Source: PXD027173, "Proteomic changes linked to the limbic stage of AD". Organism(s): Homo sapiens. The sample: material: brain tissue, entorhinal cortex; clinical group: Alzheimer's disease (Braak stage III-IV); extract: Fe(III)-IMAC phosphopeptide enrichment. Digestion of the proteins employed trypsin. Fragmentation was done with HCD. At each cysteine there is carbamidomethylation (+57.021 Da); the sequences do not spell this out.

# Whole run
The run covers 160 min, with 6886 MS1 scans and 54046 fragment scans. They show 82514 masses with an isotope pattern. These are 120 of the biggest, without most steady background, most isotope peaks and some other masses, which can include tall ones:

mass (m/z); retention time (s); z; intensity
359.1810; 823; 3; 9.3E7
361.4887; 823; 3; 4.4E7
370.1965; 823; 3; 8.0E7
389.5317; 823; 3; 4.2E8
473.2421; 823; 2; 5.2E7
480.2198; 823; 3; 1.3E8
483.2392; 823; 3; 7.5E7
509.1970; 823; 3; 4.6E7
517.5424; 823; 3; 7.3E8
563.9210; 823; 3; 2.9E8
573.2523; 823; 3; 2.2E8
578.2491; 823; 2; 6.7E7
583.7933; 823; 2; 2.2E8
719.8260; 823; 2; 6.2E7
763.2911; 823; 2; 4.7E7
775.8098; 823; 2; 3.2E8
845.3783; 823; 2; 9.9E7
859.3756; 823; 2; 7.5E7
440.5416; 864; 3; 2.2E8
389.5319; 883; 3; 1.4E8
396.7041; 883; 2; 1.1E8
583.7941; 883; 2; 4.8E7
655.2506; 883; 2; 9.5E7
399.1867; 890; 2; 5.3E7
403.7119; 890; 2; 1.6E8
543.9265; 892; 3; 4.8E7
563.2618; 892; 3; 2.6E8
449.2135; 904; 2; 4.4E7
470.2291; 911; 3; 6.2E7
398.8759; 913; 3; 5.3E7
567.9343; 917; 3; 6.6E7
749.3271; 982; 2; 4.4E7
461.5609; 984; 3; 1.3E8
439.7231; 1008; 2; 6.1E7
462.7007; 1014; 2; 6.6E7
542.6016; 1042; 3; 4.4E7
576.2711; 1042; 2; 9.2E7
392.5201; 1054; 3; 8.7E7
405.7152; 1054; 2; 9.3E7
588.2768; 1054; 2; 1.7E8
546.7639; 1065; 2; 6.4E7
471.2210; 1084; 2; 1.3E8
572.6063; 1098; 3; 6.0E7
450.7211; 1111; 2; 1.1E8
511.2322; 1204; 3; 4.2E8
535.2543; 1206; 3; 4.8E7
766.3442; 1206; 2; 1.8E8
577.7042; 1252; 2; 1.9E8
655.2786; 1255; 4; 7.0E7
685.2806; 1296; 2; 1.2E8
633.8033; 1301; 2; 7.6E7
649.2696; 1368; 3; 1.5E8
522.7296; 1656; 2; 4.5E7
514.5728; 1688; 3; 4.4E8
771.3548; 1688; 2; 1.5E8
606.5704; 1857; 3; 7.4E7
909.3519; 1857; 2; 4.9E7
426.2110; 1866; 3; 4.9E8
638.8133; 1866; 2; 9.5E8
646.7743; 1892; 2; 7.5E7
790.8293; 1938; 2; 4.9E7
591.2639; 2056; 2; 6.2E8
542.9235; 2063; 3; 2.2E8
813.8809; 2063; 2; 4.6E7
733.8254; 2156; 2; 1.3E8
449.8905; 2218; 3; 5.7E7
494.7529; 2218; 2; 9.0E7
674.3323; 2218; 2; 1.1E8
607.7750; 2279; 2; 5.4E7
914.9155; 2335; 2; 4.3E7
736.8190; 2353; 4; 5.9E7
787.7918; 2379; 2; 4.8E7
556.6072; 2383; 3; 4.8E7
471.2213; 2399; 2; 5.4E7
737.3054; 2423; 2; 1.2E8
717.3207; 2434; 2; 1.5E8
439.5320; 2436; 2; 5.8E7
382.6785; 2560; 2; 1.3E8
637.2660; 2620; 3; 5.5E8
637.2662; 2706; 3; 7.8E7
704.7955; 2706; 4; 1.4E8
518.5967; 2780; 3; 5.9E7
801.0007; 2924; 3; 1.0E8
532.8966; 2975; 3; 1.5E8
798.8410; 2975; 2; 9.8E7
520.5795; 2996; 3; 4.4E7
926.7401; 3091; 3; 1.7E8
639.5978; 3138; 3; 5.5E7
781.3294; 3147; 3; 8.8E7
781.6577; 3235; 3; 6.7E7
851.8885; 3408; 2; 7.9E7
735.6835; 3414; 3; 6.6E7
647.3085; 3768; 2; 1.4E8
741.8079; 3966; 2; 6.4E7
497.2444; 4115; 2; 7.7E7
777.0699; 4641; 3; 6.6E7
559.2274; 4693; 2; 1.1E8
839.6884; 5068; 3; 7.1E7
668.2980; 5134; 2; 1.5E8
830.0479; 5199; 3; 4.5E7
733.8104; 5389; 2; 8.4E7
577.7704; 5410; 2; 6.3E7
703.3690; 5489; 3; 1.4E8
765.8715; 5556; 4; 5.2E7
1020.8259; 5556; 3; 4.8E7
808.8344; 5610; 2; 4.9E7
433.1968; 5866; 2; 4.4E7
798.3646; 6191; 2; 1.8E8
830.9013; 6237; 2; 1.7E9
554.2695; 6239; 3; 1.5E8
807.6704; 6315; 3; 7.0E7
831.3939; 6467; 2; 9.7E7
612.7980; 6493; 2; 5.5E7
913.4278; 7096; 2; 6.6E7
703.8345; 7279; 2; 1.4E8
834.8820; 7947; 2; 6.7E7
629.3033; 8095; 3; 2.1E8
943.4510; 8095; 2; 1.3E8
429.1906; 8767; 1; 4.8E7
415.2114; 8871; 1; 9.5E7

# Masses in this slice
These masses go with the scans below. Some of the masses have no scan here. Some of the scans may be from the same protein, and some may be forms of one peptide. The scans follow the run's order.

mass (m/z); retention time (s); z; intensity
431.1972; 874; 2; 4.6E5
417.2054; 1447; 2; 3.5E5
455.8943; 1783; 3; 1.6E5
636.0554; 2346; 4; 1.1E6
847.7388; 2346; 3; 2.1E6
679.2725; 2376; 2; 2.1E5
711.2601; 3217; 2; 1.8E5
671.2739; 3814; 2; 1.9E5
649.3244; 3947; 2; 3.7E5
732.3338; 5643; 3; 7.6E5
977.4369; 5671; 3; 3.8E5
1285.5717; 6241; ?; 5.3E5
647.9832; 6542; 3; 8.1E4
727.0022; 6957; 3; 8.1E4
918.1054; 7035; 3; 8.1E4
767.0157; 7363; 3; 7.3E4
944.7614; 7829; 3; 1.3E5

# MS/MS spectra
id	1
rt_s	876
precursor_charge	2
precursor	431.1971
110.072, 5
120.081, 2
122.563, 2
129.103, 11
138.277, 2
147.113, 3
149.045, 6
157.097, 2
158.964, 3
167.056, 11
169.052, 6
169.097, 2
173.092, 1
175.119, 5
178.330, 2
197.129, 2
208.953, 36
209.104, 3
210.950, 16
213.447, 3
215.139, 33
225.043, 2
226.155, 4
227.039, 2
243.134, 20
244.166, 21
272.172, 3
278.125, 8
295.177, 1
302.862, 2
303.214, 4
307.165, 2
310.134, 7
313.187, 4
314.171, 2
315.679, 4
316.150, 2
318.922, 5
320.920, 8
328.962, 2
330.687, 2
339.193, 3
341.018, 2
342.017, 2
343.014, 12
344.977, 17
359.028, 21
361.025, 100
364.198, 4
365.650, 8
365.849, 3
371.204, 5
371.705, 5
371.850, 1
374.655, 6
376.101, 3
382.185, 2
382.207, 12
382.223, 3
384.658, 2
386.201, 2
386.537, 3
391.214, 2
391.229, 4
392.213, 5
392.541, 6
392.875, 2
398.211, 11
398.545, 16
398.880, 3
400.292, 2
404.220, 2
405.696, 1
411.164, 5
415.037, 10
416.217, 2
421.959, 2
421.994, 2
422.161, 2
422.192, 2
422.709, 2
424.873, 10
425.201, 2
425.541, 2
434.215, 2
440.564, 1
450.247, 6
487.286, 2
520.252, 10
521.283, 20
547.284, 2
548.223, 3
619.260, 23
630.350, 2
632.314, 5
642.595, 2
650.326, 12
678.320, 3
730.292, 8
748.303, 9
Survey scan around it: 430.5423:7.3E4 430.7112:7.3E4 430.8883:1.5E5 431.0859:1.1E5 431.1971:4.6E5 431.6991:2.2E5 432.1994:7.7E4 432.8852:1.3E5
Ranking: {"LEAHS(+79.97)PK": "almost certain, 99%"}
Source protein: Isoform 2 of Pleckstrin homology domain-containing family A member 5 (PLEKHA5, Q9HAU0-2) (or a close relative)
Ions assigned: a2 at 215.139; y5 at 619.260; y2 at 244.166; y5-H3PO4 at 521.283; b2 at 243.134; y6-H3PO4 at 650.326; precursor-H3PO4++ at 382.207; y1-H2O at 129.103; b5-H3PO4 at 520.252; y6 at 748.303; y6-H2O at 730.292; y6-H2O++ at 365.650; y5++ at 310.134; y4-H3PO4 at 450.247; y6++ at 374.655; immonium H at 110.072; y3 at 411.164; y3-H3PO4 at 313.187; y2-H2O at 226.155; y1 at 147.113; y4 at 548.223; int(AHS(+79.97)) at 376.101; b3 at 314.171; precursor-H2O++ at 422.192

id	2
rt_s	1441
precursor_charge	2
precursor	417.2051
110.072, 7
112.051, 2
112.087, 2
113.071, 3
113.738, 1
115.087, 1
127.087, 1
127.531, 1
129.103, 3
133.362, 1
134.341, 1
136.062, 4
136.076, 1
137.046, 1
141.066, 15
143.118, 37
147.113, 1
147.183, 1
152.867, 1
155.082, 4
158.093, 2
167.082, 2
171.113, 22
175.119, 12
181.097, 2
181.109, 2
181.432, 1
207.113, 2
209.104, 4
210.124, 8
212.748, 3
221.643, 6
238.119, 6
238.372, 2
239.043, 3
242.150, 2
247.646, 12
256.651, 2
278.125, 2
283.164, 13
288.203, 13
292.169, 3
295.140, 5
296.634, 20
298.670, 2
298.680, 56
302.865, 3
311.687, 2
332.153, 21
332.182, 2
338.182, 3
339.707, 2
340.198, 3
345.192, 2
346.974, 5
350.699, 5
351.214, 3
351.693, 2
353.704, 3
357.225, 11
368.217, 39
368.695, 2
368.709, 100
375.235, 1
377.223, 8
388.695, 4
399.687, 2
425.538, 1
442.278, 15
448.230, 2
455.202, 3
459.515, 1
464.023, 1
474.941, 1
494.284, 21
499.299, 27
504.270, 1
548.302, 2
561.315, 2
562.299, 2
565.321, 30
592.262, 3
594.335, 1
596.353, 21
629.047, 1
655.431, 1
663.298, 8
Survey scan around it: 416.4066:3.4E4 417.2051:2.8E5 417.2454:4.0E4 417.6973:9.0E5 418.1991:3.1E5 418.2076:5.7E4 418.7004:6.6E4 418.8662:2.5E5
Ranking: {"GLAHS(+79.97)IR": "almost certain, 99%"}
Source protein: Glutathione S-transferase Mu 2 (GSTM2, P28161)
Ions assigned: precursor-H3PO4++ at 368.217; a2 at 143.118; y5-H3PO4 at 565.321; b2 at 171.113; y5++ at 332.153; y4-H3PO4 at 494.284; y4++ at 296.634; y5-H3PO4++ at 283.164; y2 at 288.203; y4-H3PO4++ at 247.646; y1 at 175.119; y3-H3PO4 at 357.225; y5 at 663.298; immonium H at 110.072; y6++ at 388.695; int(AH) at 209.104; y3 at 455.202; y4 at 592.262; b5-H3PO4 at 448.230; int(AH-CO) at 181.109; immonium R-NH3 at 112.087; b3 at 242.150; b6-H3PO4 at 561.315; y6-H3PO4++ at 339.707; y1-NH3 at 158.093

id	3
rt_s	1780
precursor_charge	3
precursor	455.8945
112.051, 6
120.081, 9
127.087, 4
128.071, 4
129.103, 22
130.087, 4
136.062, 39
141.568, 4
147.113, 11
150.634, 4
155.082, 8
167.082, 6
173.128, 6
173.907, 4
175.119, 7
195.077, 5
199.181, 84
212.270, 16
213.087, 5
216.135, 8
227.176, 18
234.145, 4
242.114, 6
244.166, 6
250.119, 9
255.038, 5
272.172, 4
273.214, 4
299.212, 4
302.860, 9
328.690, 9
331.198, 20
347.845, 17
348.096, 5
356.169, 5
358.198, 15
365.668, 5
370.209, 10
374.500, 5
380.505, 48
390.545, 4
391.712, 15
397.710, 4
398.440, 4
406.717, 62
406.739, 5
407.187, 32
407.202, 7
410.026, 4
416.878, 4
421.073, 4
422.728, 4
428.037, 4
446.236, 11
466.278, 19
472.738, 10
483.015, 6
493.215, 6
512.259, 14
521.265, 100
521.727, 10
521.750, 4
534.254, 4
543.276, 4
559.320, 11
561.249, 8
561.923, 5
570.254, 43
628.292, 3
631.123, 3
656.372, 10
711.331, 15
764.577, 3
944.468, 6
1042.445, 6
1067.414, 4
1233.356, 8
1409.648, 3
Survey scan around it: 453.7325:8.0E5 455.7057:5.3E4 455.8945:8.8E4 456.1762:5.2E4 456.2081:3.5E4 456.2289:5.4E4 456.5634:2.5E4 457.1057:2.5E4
Ranking: {"IIPGSKEET(+79.97)PSK": "highly likely, 85%", "IIPGS(+79.97)KEETPSK": "less likely, 15%"}
Source protein: MAGUK p55 subfamily member 7 (MPP7, Q5T2T1)
Ions assigned (best match): y10-H3PO4++ at 521.265; a2 at 199.181; y10+++ at 380.505; y10++ at 570.254; y1-H2O at 129.103; y3 at 331.198; b2 at 227.176; y1 at 147.113; int(PGSK) at 370.209; y9-H3PO4++ at 472.738; y9++ at 521.727; y10-H2O++ at 561.249; y2-H2O at 216.135; y8++ at 493.215; y9 at 1042.445; y9-H3PO4 at 944.468; int(PGS) at 242.114; y1-NH3 at 130.087; y5-H3PO4 at 543.276; y2 at 234.145; int(PGSKEE) at 628.292

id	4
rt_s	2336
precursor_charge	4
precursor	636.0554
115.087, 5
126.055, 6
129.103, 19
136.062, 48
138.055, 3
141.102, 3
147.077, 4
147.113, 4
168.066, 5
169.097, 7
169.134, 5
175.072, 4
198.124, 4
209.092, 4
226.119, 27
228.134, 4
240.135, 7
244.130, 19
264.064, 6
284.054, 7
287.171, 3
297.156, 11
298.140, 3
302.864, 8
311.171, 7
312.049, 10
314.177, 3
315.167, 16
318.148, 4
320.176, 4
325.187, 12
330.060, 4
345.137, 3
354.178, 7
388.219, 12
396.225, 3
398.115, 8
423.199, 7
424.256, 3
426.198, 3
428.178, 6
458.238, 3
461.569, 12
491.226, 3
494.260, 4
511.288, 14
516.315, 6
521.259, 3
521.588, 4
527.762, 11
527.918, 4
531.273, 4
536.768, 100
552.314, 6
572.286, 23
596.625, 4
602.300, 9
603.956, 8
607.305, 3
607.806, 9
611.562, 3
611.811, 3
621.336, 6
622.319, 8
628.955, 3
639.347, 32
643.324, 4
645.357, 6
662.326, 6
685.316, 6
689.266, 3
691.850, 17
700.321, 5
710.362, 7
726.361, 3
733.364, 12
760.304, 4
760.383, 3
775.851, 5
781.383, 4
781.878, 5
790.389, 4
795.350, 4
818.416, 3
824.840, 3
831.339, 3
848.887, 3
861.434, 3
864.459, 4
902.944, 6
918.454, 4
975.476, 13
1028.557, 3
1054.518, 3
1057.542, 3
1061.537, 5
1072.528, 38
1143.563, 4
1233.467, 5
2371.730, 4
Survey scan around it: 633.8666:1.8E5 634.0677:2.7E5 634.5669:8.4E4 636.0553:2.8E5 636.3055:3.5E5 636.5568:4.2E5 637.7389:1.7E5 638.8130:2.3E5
Ranking: {"DKAPVQPQQS(+79.97)PAAAPGGTDEKPSGK": "almost certain, 99%"}
Source protein: 26S proteasome non-ATPase regulatory subunit 2 (PSMD2, Q13200)
Ions assigned: y11++ at 536.768; y11 at 1072.528; b6 at 639.347; b2-H2O at 226.119; y12++ at 572.286; y1-H2O at 129.103; b2 at 244.130; y15++ at 691.850; b3 at 315.167; b5 at 511.288; y10 at 975.476; y4 at 388.219; y15+++ at 461.569; int(PVQ) at 325.187; b3-H2O at 297.156; y11-H2O++ at 527.762; y13++ at 607.806; b6-NH3 at 622.319; b6-H2O++ at 311.171; int(QPQ) at 354.178; int(AP) at 169.097; int(PAA) at 240.135; y19-H3PO4++ at 902.944; b6-H2O at 621.336; y6 at 645.357; y5 at 516.315; int(PGGTD) at 428.178; b10-H3PO4 at 1061.537; int(VQ) at 228.134; y12 at 1143.563; y14++ at 643.324; y17-H3PO4++ at 790.389; y9 at 918.454; b6++ at 320.176; b10-H3PO4++ at 531.273; b8 at 864.459; b5-NH3 at 494.260; y1 at 147.113; precursor-H3PO4++++ 13C at 611.811; int(APVQ) at 396.225; y7 at 760.383; b3-NH3 at 298.140; precursor-H3PO4++++ at 611.562; y6-H2O++ at 314.177; int(AP-CO) at 141.102; y8 at 861.434; a3 at 287.171; y11-H2O at 1054.518; y16-H3PO4++ at 726.361; int(PQQS(+79.97)PA) at 689.266

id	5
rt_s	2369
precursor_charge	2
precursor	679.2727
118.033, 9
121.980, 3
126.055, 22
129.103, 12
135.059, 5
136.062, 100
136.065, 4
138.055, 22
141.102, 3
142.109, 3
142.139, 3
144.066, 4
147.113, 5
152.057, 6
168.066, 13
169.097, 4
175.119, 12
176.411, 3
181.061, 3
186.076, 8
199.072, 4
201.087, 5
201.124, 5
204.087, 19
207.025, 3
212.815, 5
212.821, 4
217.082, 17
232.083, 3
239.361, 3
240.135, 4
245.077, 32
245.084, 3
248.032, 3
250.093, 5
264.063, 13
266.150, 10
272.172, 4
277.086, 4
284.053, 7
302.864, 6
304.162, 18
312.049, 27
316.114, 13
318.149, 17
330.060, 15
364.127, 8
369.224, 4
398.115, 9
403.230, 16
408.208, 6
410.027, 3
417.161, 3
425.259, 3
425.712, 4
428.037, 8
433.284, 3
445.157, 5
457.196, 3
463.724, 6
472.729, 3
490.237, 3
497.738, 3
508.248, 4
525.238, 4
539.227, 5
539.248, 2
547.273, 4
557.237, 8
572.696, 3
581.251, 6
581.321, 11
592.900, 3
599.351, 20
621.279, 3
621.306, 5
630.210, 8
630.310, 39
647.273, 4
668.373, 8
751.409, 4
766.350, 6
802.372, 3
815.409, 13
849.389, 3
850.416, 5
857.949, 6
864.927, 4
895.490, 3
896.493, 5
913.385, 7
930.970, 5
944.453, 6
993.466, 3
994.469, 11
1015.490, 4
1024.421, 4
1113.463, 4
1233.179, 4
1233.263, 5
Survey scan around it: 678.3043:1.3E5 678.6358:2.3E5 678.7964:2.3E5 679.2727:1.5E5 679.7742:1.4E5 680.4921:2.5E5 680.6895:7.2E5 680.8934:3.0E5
Ranking: {"DEAEM(+15.99)S(+79.97)PVVER": "almost certain, 99%"}
Source protein: Paralemmin-3 (PALM3, A6NDB9)
Ions assigned: b2 at 245.077; y5 at 599.351; y2 at 304.162; a2 at 217.082; y3 at 403.230; y7-H3PO4 at 815.409; b3 at 316.114; y1 at 175.119; int(S(+79.97)PV) at 364.127; y9++ at 557.237; y6-H3PO4 at 668.373; y7 at 913.385; y7-H3PO4++ at 408.208; y8-H3PO4 at 944.453; y6 at 766.350; b4 at 445.157; y9-H3PO4 at 1015.490; y9 at 1113.463; y9-CH4SO++ at 525.238; precursor-CH4SO++ at 647.273; y8-H2O at 1024.421; y9-H3PO4++ at 508.248; y7-CH4SO at 849.389; y7++ at 457.196; a4 at 417.161; y8-H3PO4++ at 472.729

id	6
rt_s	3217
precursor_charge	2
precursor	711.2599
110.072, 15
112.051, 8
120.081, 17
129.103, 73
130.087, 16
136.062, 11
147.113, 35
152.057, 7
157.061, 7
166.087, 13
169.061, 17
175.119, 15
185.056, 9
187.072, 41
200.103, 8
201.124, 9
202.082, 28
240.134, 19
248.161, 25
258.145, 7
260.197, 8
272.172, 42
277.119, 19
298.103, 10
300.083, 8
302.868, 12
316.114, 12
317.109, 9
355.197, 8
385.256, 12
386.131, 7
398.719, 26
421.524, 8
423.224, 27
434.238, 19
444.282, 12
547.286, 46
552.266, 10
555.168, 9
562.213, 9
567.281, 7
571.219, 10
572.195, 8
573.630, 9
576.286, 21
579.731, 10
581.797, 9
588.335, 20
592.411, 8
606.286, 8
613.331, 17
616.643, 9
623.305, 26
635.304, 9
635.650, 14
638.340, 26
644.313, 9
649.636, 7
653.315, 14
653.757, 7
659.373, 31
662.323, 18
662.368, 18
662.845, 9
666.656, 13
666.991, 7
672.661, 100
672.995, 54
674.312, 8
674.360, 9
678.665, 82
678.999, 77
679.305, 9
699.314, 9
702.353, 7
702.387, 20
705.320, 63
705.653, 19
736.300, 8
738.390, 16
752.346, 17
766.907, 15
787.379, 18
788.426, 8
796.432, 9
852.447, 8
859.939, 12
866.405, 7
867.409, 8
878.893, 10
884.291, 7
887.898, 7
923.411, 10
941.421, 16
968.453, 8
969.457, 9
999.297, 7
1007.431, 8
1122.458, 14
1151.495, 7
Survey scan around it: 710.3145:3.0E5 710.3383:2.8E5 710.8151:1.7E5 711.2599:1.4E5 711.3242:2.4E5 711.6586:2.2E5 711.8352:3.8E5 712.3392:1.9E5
Ranking: {"SNDS(+79.97)GEEAEKEF": "highly likely, 90%"}
Source protein: F-actin-uncapping protein LRRC16A (CARMIL1, Q5VZK9)
Ions assigned: b2 at 202.082; y3 at 423.224; y5 at 623.305; y2-H2O at 277.119; immonium F at 120.081; y6 at 752.346; y10-H3PO4 at 1122.458; y1 at 166.087; y4 at 552.266; b11-H3PO4++ at 579.731; b3 at 317.109; b2-NH3 at 185.056; y9-H3PO4 at 1007.431; b6-H3PO4 at 572.195; b3-NH3 at 300.083; b4-H3PO4 at 386.131; b9 at 999.297

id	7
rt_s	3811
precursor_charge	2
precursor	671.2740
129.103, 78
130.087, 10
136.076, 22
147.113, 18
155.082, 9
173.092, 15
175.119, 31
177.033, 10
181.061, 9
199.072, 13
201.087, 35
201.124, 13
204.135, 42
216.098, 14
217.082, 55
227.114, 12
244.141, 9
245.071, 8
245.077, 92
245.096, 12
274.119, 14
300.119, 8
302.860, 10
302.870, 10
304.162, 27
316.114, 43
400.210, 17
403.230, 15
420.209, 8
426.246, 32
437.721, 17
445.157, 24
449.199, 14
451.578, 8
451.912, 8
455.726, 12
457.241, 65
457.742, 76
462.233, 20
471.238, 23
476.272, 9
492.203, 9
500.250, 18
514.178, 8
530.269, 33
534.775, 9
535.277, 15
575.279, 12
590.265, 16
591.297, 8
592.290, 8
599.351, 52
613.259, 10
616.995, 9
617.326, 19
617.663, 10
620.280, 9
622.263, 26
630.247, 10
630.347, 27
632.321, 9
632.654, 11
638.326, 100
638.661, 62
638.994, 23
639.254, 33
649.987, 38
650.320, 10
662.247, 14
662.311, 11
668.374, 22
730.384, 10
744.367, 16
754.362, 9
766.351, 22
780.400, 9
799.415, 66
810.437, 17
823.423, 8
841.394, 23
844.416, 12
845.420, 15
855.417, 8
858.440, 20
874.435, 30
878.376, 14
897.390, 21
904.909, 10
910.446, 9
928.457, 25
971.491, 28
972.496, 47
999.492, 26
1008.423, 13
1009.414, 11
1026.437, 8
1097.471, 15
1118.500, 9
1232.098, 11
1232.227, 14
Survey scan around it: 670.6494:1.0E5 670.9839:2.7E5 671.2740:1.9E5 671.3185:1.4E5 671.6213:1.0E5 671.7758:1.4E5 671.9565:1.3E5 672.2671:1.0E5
Relative to scan 5, this peptide measures about 16.00 Da lighter. Recurring here: that scan's b2, b3, b4, y1, y2, y3, y5 and y6. Shifted by that mass, divided by the ion's charge: scan 5's y7 to 897.390, y7++ to 449.199, y9 to 1097.471.
Ranking: {"DEAEMS(+79.97)PVVER": "almost certain, 99%"}
Source protein: Paralemmin-3 (PALM3, A6NDB9)
Ions assigned: b2 at 245.077; y7-H3PO4 at 799.415; a2 at 217.082; y5 at 599.351; b3 at 316.114; y1 at 175.119; y2 at 304.162; y9-H3PO4 at 999.492; y8-H3PO4 at 928.457; b4 at 445.157; y6-H3PO4 at 668.374; y6 at 766.351; y7 at 897.390; y9-H3PO4++ at 500.250; y7-H3PO4++ at 400.210; y9 at 1097.471; y3 at 403.230; y7++ at 449.199; y8-H2O at 1008.423; y8-NH3 at 1009.414; y8 at 1026.437

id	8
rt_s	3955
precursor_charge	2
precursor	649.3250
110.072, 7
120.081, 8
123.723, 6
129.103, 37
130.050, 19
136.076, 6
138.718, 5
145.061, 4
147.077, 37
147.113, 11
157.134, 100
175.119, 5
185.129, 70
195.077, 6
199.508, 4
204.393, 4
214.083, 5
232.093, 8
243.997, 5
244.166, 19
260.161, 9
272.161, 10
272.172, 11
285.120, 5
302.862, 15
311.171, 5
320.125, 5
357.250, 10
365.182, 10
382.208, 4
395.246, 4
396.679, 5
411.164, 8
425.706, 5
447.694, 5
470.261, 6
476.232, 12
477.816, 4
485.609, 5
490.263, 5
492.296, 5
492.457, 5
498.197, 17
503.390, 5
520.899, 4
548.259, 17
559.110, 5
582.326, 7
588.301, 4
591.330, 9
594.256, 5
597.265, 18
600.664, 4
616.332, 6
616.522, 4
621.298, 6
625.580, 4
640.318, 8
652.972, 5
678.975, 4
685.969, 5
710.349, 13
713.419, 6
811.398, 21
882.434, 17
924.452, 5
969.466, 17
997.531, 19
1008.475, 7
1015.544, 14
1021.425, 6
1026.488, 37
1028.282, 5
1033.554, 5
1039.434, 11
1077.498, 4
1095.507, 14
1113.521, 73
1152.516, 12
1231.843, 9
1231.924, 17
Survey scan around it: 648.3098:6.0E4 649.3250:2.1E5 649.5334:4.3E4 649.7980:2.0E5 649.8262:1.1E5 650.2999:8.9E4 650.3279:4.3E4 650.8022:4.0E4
Ranking: {"ALSGSATLVSS(+79.97)PK": "almost certain, 98%"}
Source protein: Transmembrane and coiled-coil domains protein 2 (TMCC2, O75069)
Ions assigned: a2 at 157.134; y11 at 1113.521; b2 at 185.129; y1-H2O at 129.103; y10 at 1026.488; y7 at 811.398; y2 at 244.166; y5 at 597.265; y8 at 882.434; y11-H2O++ at 548.259; y4 at 498.197; y9 at 969.466; y11-H3PO4 at 1015.544; y11-H2O at 1095.507; y6 at 710.349; y9-H2O++ at 476.232; y1 at 147.113; b3 at 272.161; y3 at 411.164; int(SGS) at 232.093; precursor-H2O++ at 640.318; y10-H2O at 1008.475; y7-H3PO4 at 713.419; b4-H2O at 311.171; int(SGS-H2O) at 214.083; int(SG) at 145.061; b7 at 588.301

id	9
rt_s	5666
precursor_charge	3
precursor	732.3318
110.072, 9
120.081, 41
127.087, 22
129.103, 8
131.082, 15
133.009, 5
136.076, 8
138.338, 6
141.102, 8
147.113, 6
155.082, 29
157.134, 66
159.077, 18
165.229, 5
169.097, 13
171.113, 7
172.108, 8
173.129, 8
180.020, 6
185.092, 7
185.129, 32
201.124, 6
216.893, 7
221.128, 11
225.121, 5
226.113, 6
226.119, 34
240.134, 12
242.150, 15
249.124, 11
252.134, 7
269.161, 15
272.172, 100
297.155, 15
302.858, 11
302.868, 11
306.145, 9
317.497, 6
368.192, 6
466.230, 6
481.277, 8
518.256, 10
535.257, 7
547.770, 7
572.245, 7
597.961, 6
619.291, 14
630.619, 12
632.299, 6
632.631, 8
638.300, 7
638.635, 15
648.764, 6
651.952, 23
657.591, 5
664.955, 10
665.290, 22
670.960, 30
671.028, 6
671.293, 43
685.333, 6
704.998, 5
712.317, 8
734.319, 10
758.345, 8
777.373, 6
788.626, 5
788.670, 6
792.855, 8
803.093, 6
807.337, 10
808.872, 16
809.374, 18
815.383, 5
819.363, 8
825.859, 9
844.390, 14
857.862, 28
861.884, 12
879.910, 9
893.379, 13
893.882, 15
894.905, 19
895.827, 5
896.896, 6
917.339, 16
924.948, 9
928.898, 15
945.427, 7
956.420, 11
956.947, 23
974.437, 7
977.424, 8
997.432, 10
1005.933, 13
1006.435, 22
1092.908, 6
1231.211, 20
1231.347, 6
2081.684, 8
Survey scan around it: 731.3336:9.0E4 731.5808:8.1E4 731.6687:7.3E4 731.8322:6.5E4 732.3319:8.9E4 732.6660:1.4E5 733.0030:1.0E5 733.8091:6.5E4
Ranking: {"ALGPAATM(+15.99)AVELHYEEGS(+79.97)PR": "almost certain, 99%"}
Source protein: Phospholipid transfer protein C2CD2L (C2CD2L, O14523)
Ions assigned: y2 at 272.172; a2 at 157.134; y18+++ 13C at 671.293; int(GPA) at 226.119; b2 at 185.129; y18+++ at 670.960; y14++ at 857.862; y17+++ at 651.952; y18-H3PO4++ at 956.947; y18++ 13C at 1006.435; y14-H3PO4++ 13C at 809.374; y14-H3PO4++ at 808.872; y7 at 917.339; y15++ 13C at 893.882; int(GPAA) at 297.155; y16++ at 928.898; b3 at 242.150; y15-H3PO4++ at 844.390; y18++ at 1005.933; y15++ at 893.379; int(PAA) at 240.134; y8-H3PO4 at 956.420; y13++ at 807.337; y14-CH4SO++ at 825.859; immonium H at 110.072; y16-H3PO4++ at 879.910; immonium Y at 136.076; b6 at 481.277; y13-H3PO4++ at 758.345; y7-H3PO4 at 819.363; y17++ at 977.424; y17-CH4SO++ at 945.427; y9-H3PO4++ at 535.257; y10++ at 648.764; y16-CH4SO++ at 896.896

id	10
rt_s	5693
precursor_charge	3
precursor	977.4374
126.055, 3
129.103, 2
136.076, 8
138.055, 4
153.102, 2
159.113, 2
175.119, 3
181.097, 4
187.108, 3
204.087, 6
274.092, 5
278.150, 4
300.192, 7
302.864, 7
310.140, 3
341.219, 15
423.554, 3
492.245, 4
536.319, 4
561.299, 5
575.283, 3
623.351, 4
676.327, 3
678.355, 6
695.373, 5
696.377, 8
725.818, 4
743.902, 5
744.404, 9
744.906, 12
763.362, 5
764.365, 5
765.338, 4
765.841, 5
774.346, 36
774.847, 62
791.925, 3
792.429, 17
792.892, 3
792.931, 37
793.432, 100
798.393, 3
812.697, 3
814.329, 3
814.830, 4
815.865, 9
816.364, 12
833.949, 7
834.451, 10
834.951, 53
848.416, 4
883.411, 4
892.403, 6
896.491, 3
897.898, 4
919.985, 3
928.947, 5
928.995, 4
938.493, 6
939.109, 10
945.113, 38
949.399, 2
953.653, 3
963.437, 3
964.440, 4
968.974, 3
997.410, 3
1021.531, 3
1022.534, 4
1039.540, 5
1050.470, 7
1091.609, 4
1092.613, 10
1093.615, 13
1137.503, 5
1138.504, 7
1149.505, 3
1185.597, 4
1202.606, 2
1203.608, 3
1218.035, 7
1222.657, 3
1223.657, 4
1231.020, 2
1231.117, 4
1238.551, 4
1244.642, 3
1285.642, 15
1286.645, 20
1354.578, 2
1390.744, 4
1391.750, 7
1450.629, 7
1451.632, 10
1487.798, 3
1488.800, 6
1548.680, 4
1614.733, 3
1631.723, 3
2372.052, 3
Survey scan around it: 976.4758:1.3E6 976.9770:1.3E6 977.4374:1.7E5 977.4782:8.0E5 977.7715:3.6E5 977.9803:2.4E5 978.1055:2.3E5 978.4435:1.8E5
Ranking: {"SVLVHSSVETYT(+79.97)PPDTSSASEDEGSLR": "almost certain, 98%"}
Source protein: Disco-interacting protein 2 homolog A (DIP2A, Q14689)
Ions assigned: y15++ 13C at 774.847; y15++ at 774.346; b12-H3PO4 13C at 1286.645; b12-H3PO4 at 1285.642; y16-H3PO4++ 13C at 816.364; y14 13C at 1451.632; y16-H3PO4++ at 815.865; immonium Y at 136.076; y14 at 1450.629; b3 at 300.192; y10 at 1050.470; y11 13C at 1138.504; y8 at 892.403; b9 at 938.493; y15-H2O++ 13C at 765.841; y11 at 1137.503; y5 at 561.299; b10 at 1039.540; y15-H2O++ at 765.338; y12 at 1238.551; b6 at 623.351; y14++ at 725.818; b5 at 536.319; y9 13C at 964.440; b16-H3PO4++ at 848.416; y6 at 676.327; b11 13C at 1203.608; b2 at 187.108; y9 at 963.437; y1 at 175.119; b10-H2O at 1021.531; b11 at 1202.606; a2 at 159.113

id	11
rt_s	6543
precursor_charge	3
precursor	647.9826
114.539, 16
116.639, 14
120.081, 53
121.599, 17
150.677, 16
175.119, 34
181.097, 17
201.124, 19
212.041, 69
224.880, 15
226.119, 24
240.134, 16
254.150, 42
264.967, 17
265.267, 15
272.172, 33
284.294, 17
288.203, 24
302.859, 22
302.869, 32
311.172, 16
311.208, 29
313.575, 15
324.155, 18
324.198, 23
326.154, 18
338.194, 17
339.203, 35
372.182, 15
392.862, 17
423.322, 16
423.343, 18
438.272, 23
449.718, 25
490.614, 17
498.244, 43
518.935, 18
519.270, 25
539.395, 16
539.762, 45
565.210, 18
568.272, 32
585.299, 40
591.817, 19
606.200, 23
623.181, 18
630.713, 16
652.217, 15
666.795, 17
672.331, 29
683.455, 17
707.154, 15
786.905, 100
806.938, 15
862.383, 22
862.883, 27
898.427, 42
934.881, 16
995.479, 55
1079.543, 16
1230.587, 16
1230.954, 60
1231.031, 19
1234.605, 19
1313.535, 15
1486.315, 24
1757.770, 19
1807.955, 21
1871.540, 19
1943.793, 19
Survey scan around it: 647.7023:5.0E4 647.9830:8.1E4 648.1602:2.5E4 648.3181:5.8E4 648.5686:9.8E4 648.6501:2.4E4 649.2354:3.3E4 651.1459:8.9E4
Ranking: {"ASLPAGLVGT(+79.97)PPESPSEPR": "almost certain, 99%"}
Source protein: Paralemmin-3 (PALM3, A6NDB9)
Ions assigned: y16-H3PO4++ at 786.905; y9 at 995.479; y10-H3PO4++ at 539.762; y9++ at 498.244; y8 at 898.427; b3-H2O at 254.150; y5 at 585.299; int(LPAG) at 339.203; y1 at 175.119; y2 at 272.172; y5-NH3 at 568.272; y6 at 672.331; y8++ at 449.718; int(PAG) at 226.119; int(PAGLV) at 438.272; y12-H3PO4 at 1234.605; int(PPE) at 324.155; y12++ at 666.795

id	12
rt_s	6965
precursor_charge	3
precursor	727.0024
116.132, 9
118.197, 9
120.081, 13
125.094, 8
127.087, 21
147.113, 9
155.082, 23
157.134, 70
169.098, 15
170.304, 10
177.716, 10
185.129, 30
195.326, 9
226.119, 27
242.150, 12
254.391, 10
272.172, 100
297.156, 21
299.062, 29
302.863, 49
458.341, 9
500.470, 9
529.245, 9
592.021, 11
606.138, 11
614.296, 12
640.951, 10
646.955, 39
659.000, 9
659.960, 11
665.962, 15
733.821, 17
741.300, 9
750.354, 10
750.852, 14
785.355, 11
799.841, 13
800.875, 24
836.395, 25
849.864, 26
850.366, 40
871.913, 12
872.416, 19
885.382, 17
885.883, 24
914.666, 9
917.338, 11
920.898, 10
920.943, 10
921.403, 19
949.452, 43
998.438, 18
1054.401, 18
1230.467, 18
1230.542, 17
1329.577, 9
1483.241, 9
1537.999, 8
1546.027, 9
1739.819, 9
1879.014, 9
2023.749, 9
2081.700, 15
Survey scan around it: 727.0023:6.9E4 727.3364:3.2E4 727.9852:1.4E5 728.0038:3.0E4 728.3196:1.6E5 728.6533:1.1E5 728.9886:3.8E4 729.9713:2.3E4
Relative to scan 9, the neutral mass is about 15.99 Da lighter. Recurring here: scan 9's b2, b3, y2 and y7. Moved by the same mass, divided by the ion's charge: scan 9's y14++ to 849.864, y15++ to 885.382, y16++ to 920.898.
Ranking: {"ALGPAATMAVELHYEEGS(+79.97)PR": "almost certain, 99%"}
Source protein: Phospholipid transfer protein C2CD2L (C2CD2L, O14523)
Ions assigned: y2 at 272.172; a2 at 157.134; y14++ 13C at 850.366; b2 at 185.129; int(GPA) at 226.119; y14++ at 849.864; y15-H3PO4++ at 836.395; y14-H3PO4++ at 800.875; y15++ 13C at 885.883; int(GPAA) at 297.156; y16++ 13C at 921.403; y16-H3PO4++ 13C at 872.416; y8 at 1054.401; y15++ at 885.382; y12++ at 733.821; y13-H3PO4++ 13C at 750.852; y16-H3PO4++ at 871.913; b3 at 242.150; y7 at 917.338; y13-H3PO4++ at 750.354; y16++ at 920.898

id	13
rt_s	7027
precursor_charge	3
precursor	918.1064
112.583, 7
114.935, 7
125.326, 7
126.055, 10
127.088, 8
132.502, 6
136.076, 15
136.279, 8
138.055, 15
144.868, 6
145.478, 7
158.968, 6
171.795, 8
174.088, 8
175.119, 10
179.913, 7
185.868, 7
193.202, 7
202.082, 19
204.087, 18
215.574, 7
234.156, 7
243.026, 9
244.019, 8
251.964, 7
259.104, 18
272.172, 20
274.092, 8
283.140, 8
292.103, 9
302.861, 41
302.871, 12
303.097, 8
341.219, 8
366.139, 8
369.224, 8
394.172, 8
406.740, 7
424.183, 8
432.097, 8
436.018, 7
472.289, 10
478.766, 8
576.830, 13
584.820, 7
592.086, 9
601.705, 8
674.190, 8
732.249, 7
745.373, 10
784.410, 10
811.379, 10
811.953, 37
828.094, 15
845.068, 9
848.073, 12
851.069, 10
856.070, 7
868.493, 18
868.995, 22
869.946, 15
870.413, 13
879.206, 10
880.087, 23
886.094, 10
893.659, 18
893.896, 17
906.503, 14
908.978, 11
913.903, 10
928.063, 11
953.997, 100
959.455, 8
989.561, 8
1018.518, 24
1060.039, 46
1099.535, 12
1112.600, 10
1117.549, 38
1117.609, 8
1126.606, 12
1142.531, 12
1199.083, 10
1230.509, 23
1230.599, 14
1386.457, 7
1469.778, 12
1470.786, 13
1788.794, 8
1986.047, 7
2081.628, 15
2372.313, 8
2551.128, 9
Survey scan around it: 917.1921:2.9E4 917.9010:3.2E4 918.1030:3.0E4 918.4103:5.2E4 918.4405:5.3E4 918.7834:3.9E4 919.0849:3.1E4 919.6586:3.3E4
Ranking: {"S(+79.97)SSCGDTELLGQATLPVGSPSRPLSR": "about even, 50%", "SS(+79.97)SCGDTELLGQATLPVGSPSRPLSR": "less likely, 20%", "SSS(+79.97)CGDTELLGQATLPVGSPSRPLSR": "less likely, 15%"}
Source protein: Phospholipid transfer protein C2CD2L (C2CD2L, O14523)
Ions assigned (best match): y16++ at 811.953; y17++ 13C at 868.995; y17++ at 868.493; y11++ at 576.830; y1 at 175.119; y4 at 472.289; y19++ at 989.561; y9++ at 478.766; y7++ at 406.740

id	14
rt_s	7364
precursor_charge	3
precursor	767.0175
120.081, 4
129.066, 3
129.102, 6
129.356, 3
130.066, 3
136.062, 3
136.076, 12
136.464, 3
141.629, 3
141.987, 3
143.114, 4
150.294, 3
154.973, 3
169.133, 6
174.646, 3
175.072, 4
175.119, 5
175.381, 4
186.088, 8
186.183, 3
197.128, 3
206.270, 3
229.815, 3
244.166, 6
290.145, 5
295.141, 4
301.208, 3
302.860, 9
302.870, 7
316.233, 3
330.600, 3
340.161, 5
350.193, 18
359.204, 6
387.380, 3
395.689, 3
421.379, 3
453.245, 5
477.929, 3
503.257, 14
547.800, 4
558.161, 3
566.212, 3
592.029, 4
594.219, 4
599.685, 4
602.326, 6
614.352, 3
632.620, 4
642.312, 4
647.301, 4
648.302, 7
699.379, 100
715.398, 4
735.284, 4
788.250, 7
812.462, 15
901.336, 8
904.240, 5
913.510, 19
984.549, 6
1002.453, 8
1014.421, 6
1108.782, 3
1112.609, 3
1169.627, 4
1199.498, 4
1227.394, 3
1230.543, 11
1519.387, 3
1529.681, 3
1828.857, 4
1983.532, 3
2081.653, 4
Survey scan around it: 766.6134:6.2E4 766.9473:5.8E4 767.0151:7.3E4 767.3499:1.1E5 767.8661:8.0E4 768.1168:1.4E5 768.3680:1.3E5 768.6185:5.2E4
Ranking: {"SSS(+79.97)CGDTELLGQATLPVGSPSR": "about even, 60%", "SSSCGDT(+79.97)ELLGQATLPVGSPSR": "less likely, 25%", "S(+79.97)SSCGDTELLGQATLPVGSPSR": "less likely, 5%", "SS(+79.97)SCGDTELLGQATLPVGSPSR": "less likely, 5%"}
Source protein: Phospholipid transfer protein C2CD2L (C2CD2L, O14523)
Ions assigned (best match): y7 at 699.379; y9 at 913.510; y7++ at 350.193; y8 at 812.462; y5 at 503.257; int(GQ) at 186.088; y6 at 602.326; int(PV-CO) at 169.133; y10 at 984.549; y3 at 359.204; y1 at 175.119; b8 at 904.240; y12 at 1169.627; y11-H2O++ at 547.800; b2 at 175.072; int(PV) at 197.128; y11 at 1112.609

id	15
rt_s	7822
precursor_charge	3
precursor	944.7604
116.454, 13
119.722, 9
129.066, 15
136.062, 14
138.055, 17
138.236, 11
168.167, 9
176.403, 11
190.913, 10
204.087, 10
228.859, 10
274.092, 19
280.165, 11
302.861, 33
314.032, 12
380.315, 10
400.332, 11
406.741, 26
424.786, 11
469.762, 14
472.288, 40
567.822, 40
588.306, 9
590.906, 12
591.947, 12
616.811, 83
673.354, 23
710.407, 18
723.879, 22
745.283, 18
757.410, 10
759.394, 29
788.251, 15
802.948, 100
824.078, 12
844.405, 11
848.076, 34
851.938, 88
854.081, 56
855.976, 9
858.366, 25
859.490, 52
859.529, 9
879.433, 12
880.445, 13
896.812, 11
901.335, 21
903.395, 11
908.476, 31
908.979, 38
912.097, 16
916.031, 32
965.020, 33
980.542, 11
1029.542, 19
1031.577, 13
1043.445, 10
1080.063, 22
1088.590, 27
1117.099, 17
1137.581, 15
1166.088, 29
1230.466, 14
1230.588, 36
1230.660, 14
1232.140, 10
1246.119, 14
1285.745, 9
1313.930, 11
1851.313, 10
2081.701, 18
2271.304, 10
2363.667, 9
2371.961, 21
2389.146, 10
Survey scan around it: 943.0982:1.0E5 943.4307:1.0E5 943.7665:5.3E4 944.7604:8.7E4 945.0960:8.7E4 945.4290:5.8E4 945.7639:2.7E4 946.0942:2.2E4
Ranking: {"S(+79.97)SSCGDTELLGQATLPVGS(+79.97)PSRPLSR": "about even, 40%", "SS(+79.97)SCGDTELLGQATLPVGS(+79.97)PSRPLSR": "about even, 40%", "SSS(+79.97)CGDTELLGQATLPVGS(+79.97)PSRPLSR": "less likely, 20%"}
Source protein: Phospholipid transfer protein C2CD2L (C2CD2L, O14523)
Ions assigned (best match): y16-H3PO4++ at 802.948; y16++ at 851.938; y11++ at 616.811; y17-H3PO4++ at 859.490; y4 at 472.288; y11-H3PO4++ at 567.822; y17++ 13C at 908.979; y18++ at 965.020; y18-H3PO4++ at 916.031; y17++ at 908.476; y22++ at 1166.088; y14++ at 759.394; y21-H3PO4++ at 1088.590; y7++ at 406.741; y12++ at 673.354; y13++ at 723.879; y20++ at 1080.063; y19++ at 1029.542; y14-H3PO4++ at 710.407; y22-H3PO4++ at 1117.099; precursor-H3PO4+++ at 912.097; y21++ at 1137.581; y23++ at 1246.119; y9-H3PO4++ at 469.762; y19-H3PO4++ at 980.542

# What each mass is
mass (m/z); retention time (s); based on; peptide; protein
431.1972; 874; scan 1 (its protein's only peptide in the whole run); LEAHS(+79.97)PK; PLEKHA5 (or a close relative) (rests on one peptide)
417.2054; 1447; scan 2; GLAHS(+79.97)IR; GSTM2
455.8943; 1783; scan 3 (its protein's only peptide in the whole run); IIPGSKEET(+79.97)PSK (site uncertain); MPP7 (rests on one peptide)
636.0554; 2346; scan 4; DKAPVQPQQS(+79.97)PAAAPGGTDEKPSGK; PSMD2
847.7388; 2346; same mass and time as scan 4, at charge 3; DKAPVQPQQS(+79.97)PAAAPGGTDEKPSGK; PSMD2
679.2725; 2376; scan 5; DEAEM(+15.99)S(+79.97)PVVER; PALM3
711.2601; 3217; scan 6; SNDS(+79.97)GEEAEKEF; CARMIL1
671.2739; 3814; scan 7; DEAEMS(+79.97)PVVER; PALM3
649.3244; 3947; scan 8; ALSGSATLVSS(+79.97)PK; TMCC2
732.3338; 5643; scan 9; ALGPAATM(+15.99)AVELHYEEGS(+79.97)PR; C2CD2L
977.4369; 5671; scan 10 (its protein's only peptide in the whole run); SVLVHSSVETYT(+79.97)PPDTSSASEDEGSLR; DIP2A (rests on one peptide)
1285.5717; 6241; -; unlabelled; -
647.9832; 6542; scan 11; ASLPAGLVGT(+79.97)PPESPSEPR; PALM3
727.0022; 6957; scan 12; ALGPAATMAVELHYEEGS(+79.97)PR; C2CD2L
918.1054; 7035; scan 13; S(+79.97)SSCGDTELLGQATLPVGSPSRPLSR (site uncertain); C2CD2L
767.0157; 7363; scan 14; SSS(+79.97)CGDTELLGQATLPVGSPSR (site uncertain); C2CD2L
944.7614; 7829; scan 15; S(+79.97)SSCGDTELLGQATLPVGS(+79.97)PSRPLSR (site uncertain); C2CD2L

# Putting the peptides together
- Scans 5, 7 and 11: 2 peptides of Paralemmin-3 (PALM3, A6NDB9). These scans cover residues 142-160 and 415-425 of its 673 residues.
- Scans 9, 12, 13, 14 and 15: 3 peptides of Phospholipid transfer protein C2CD2L (C2CD2L, O14523). These scans cover residues 356-381 and 394-413 of its 706 residues.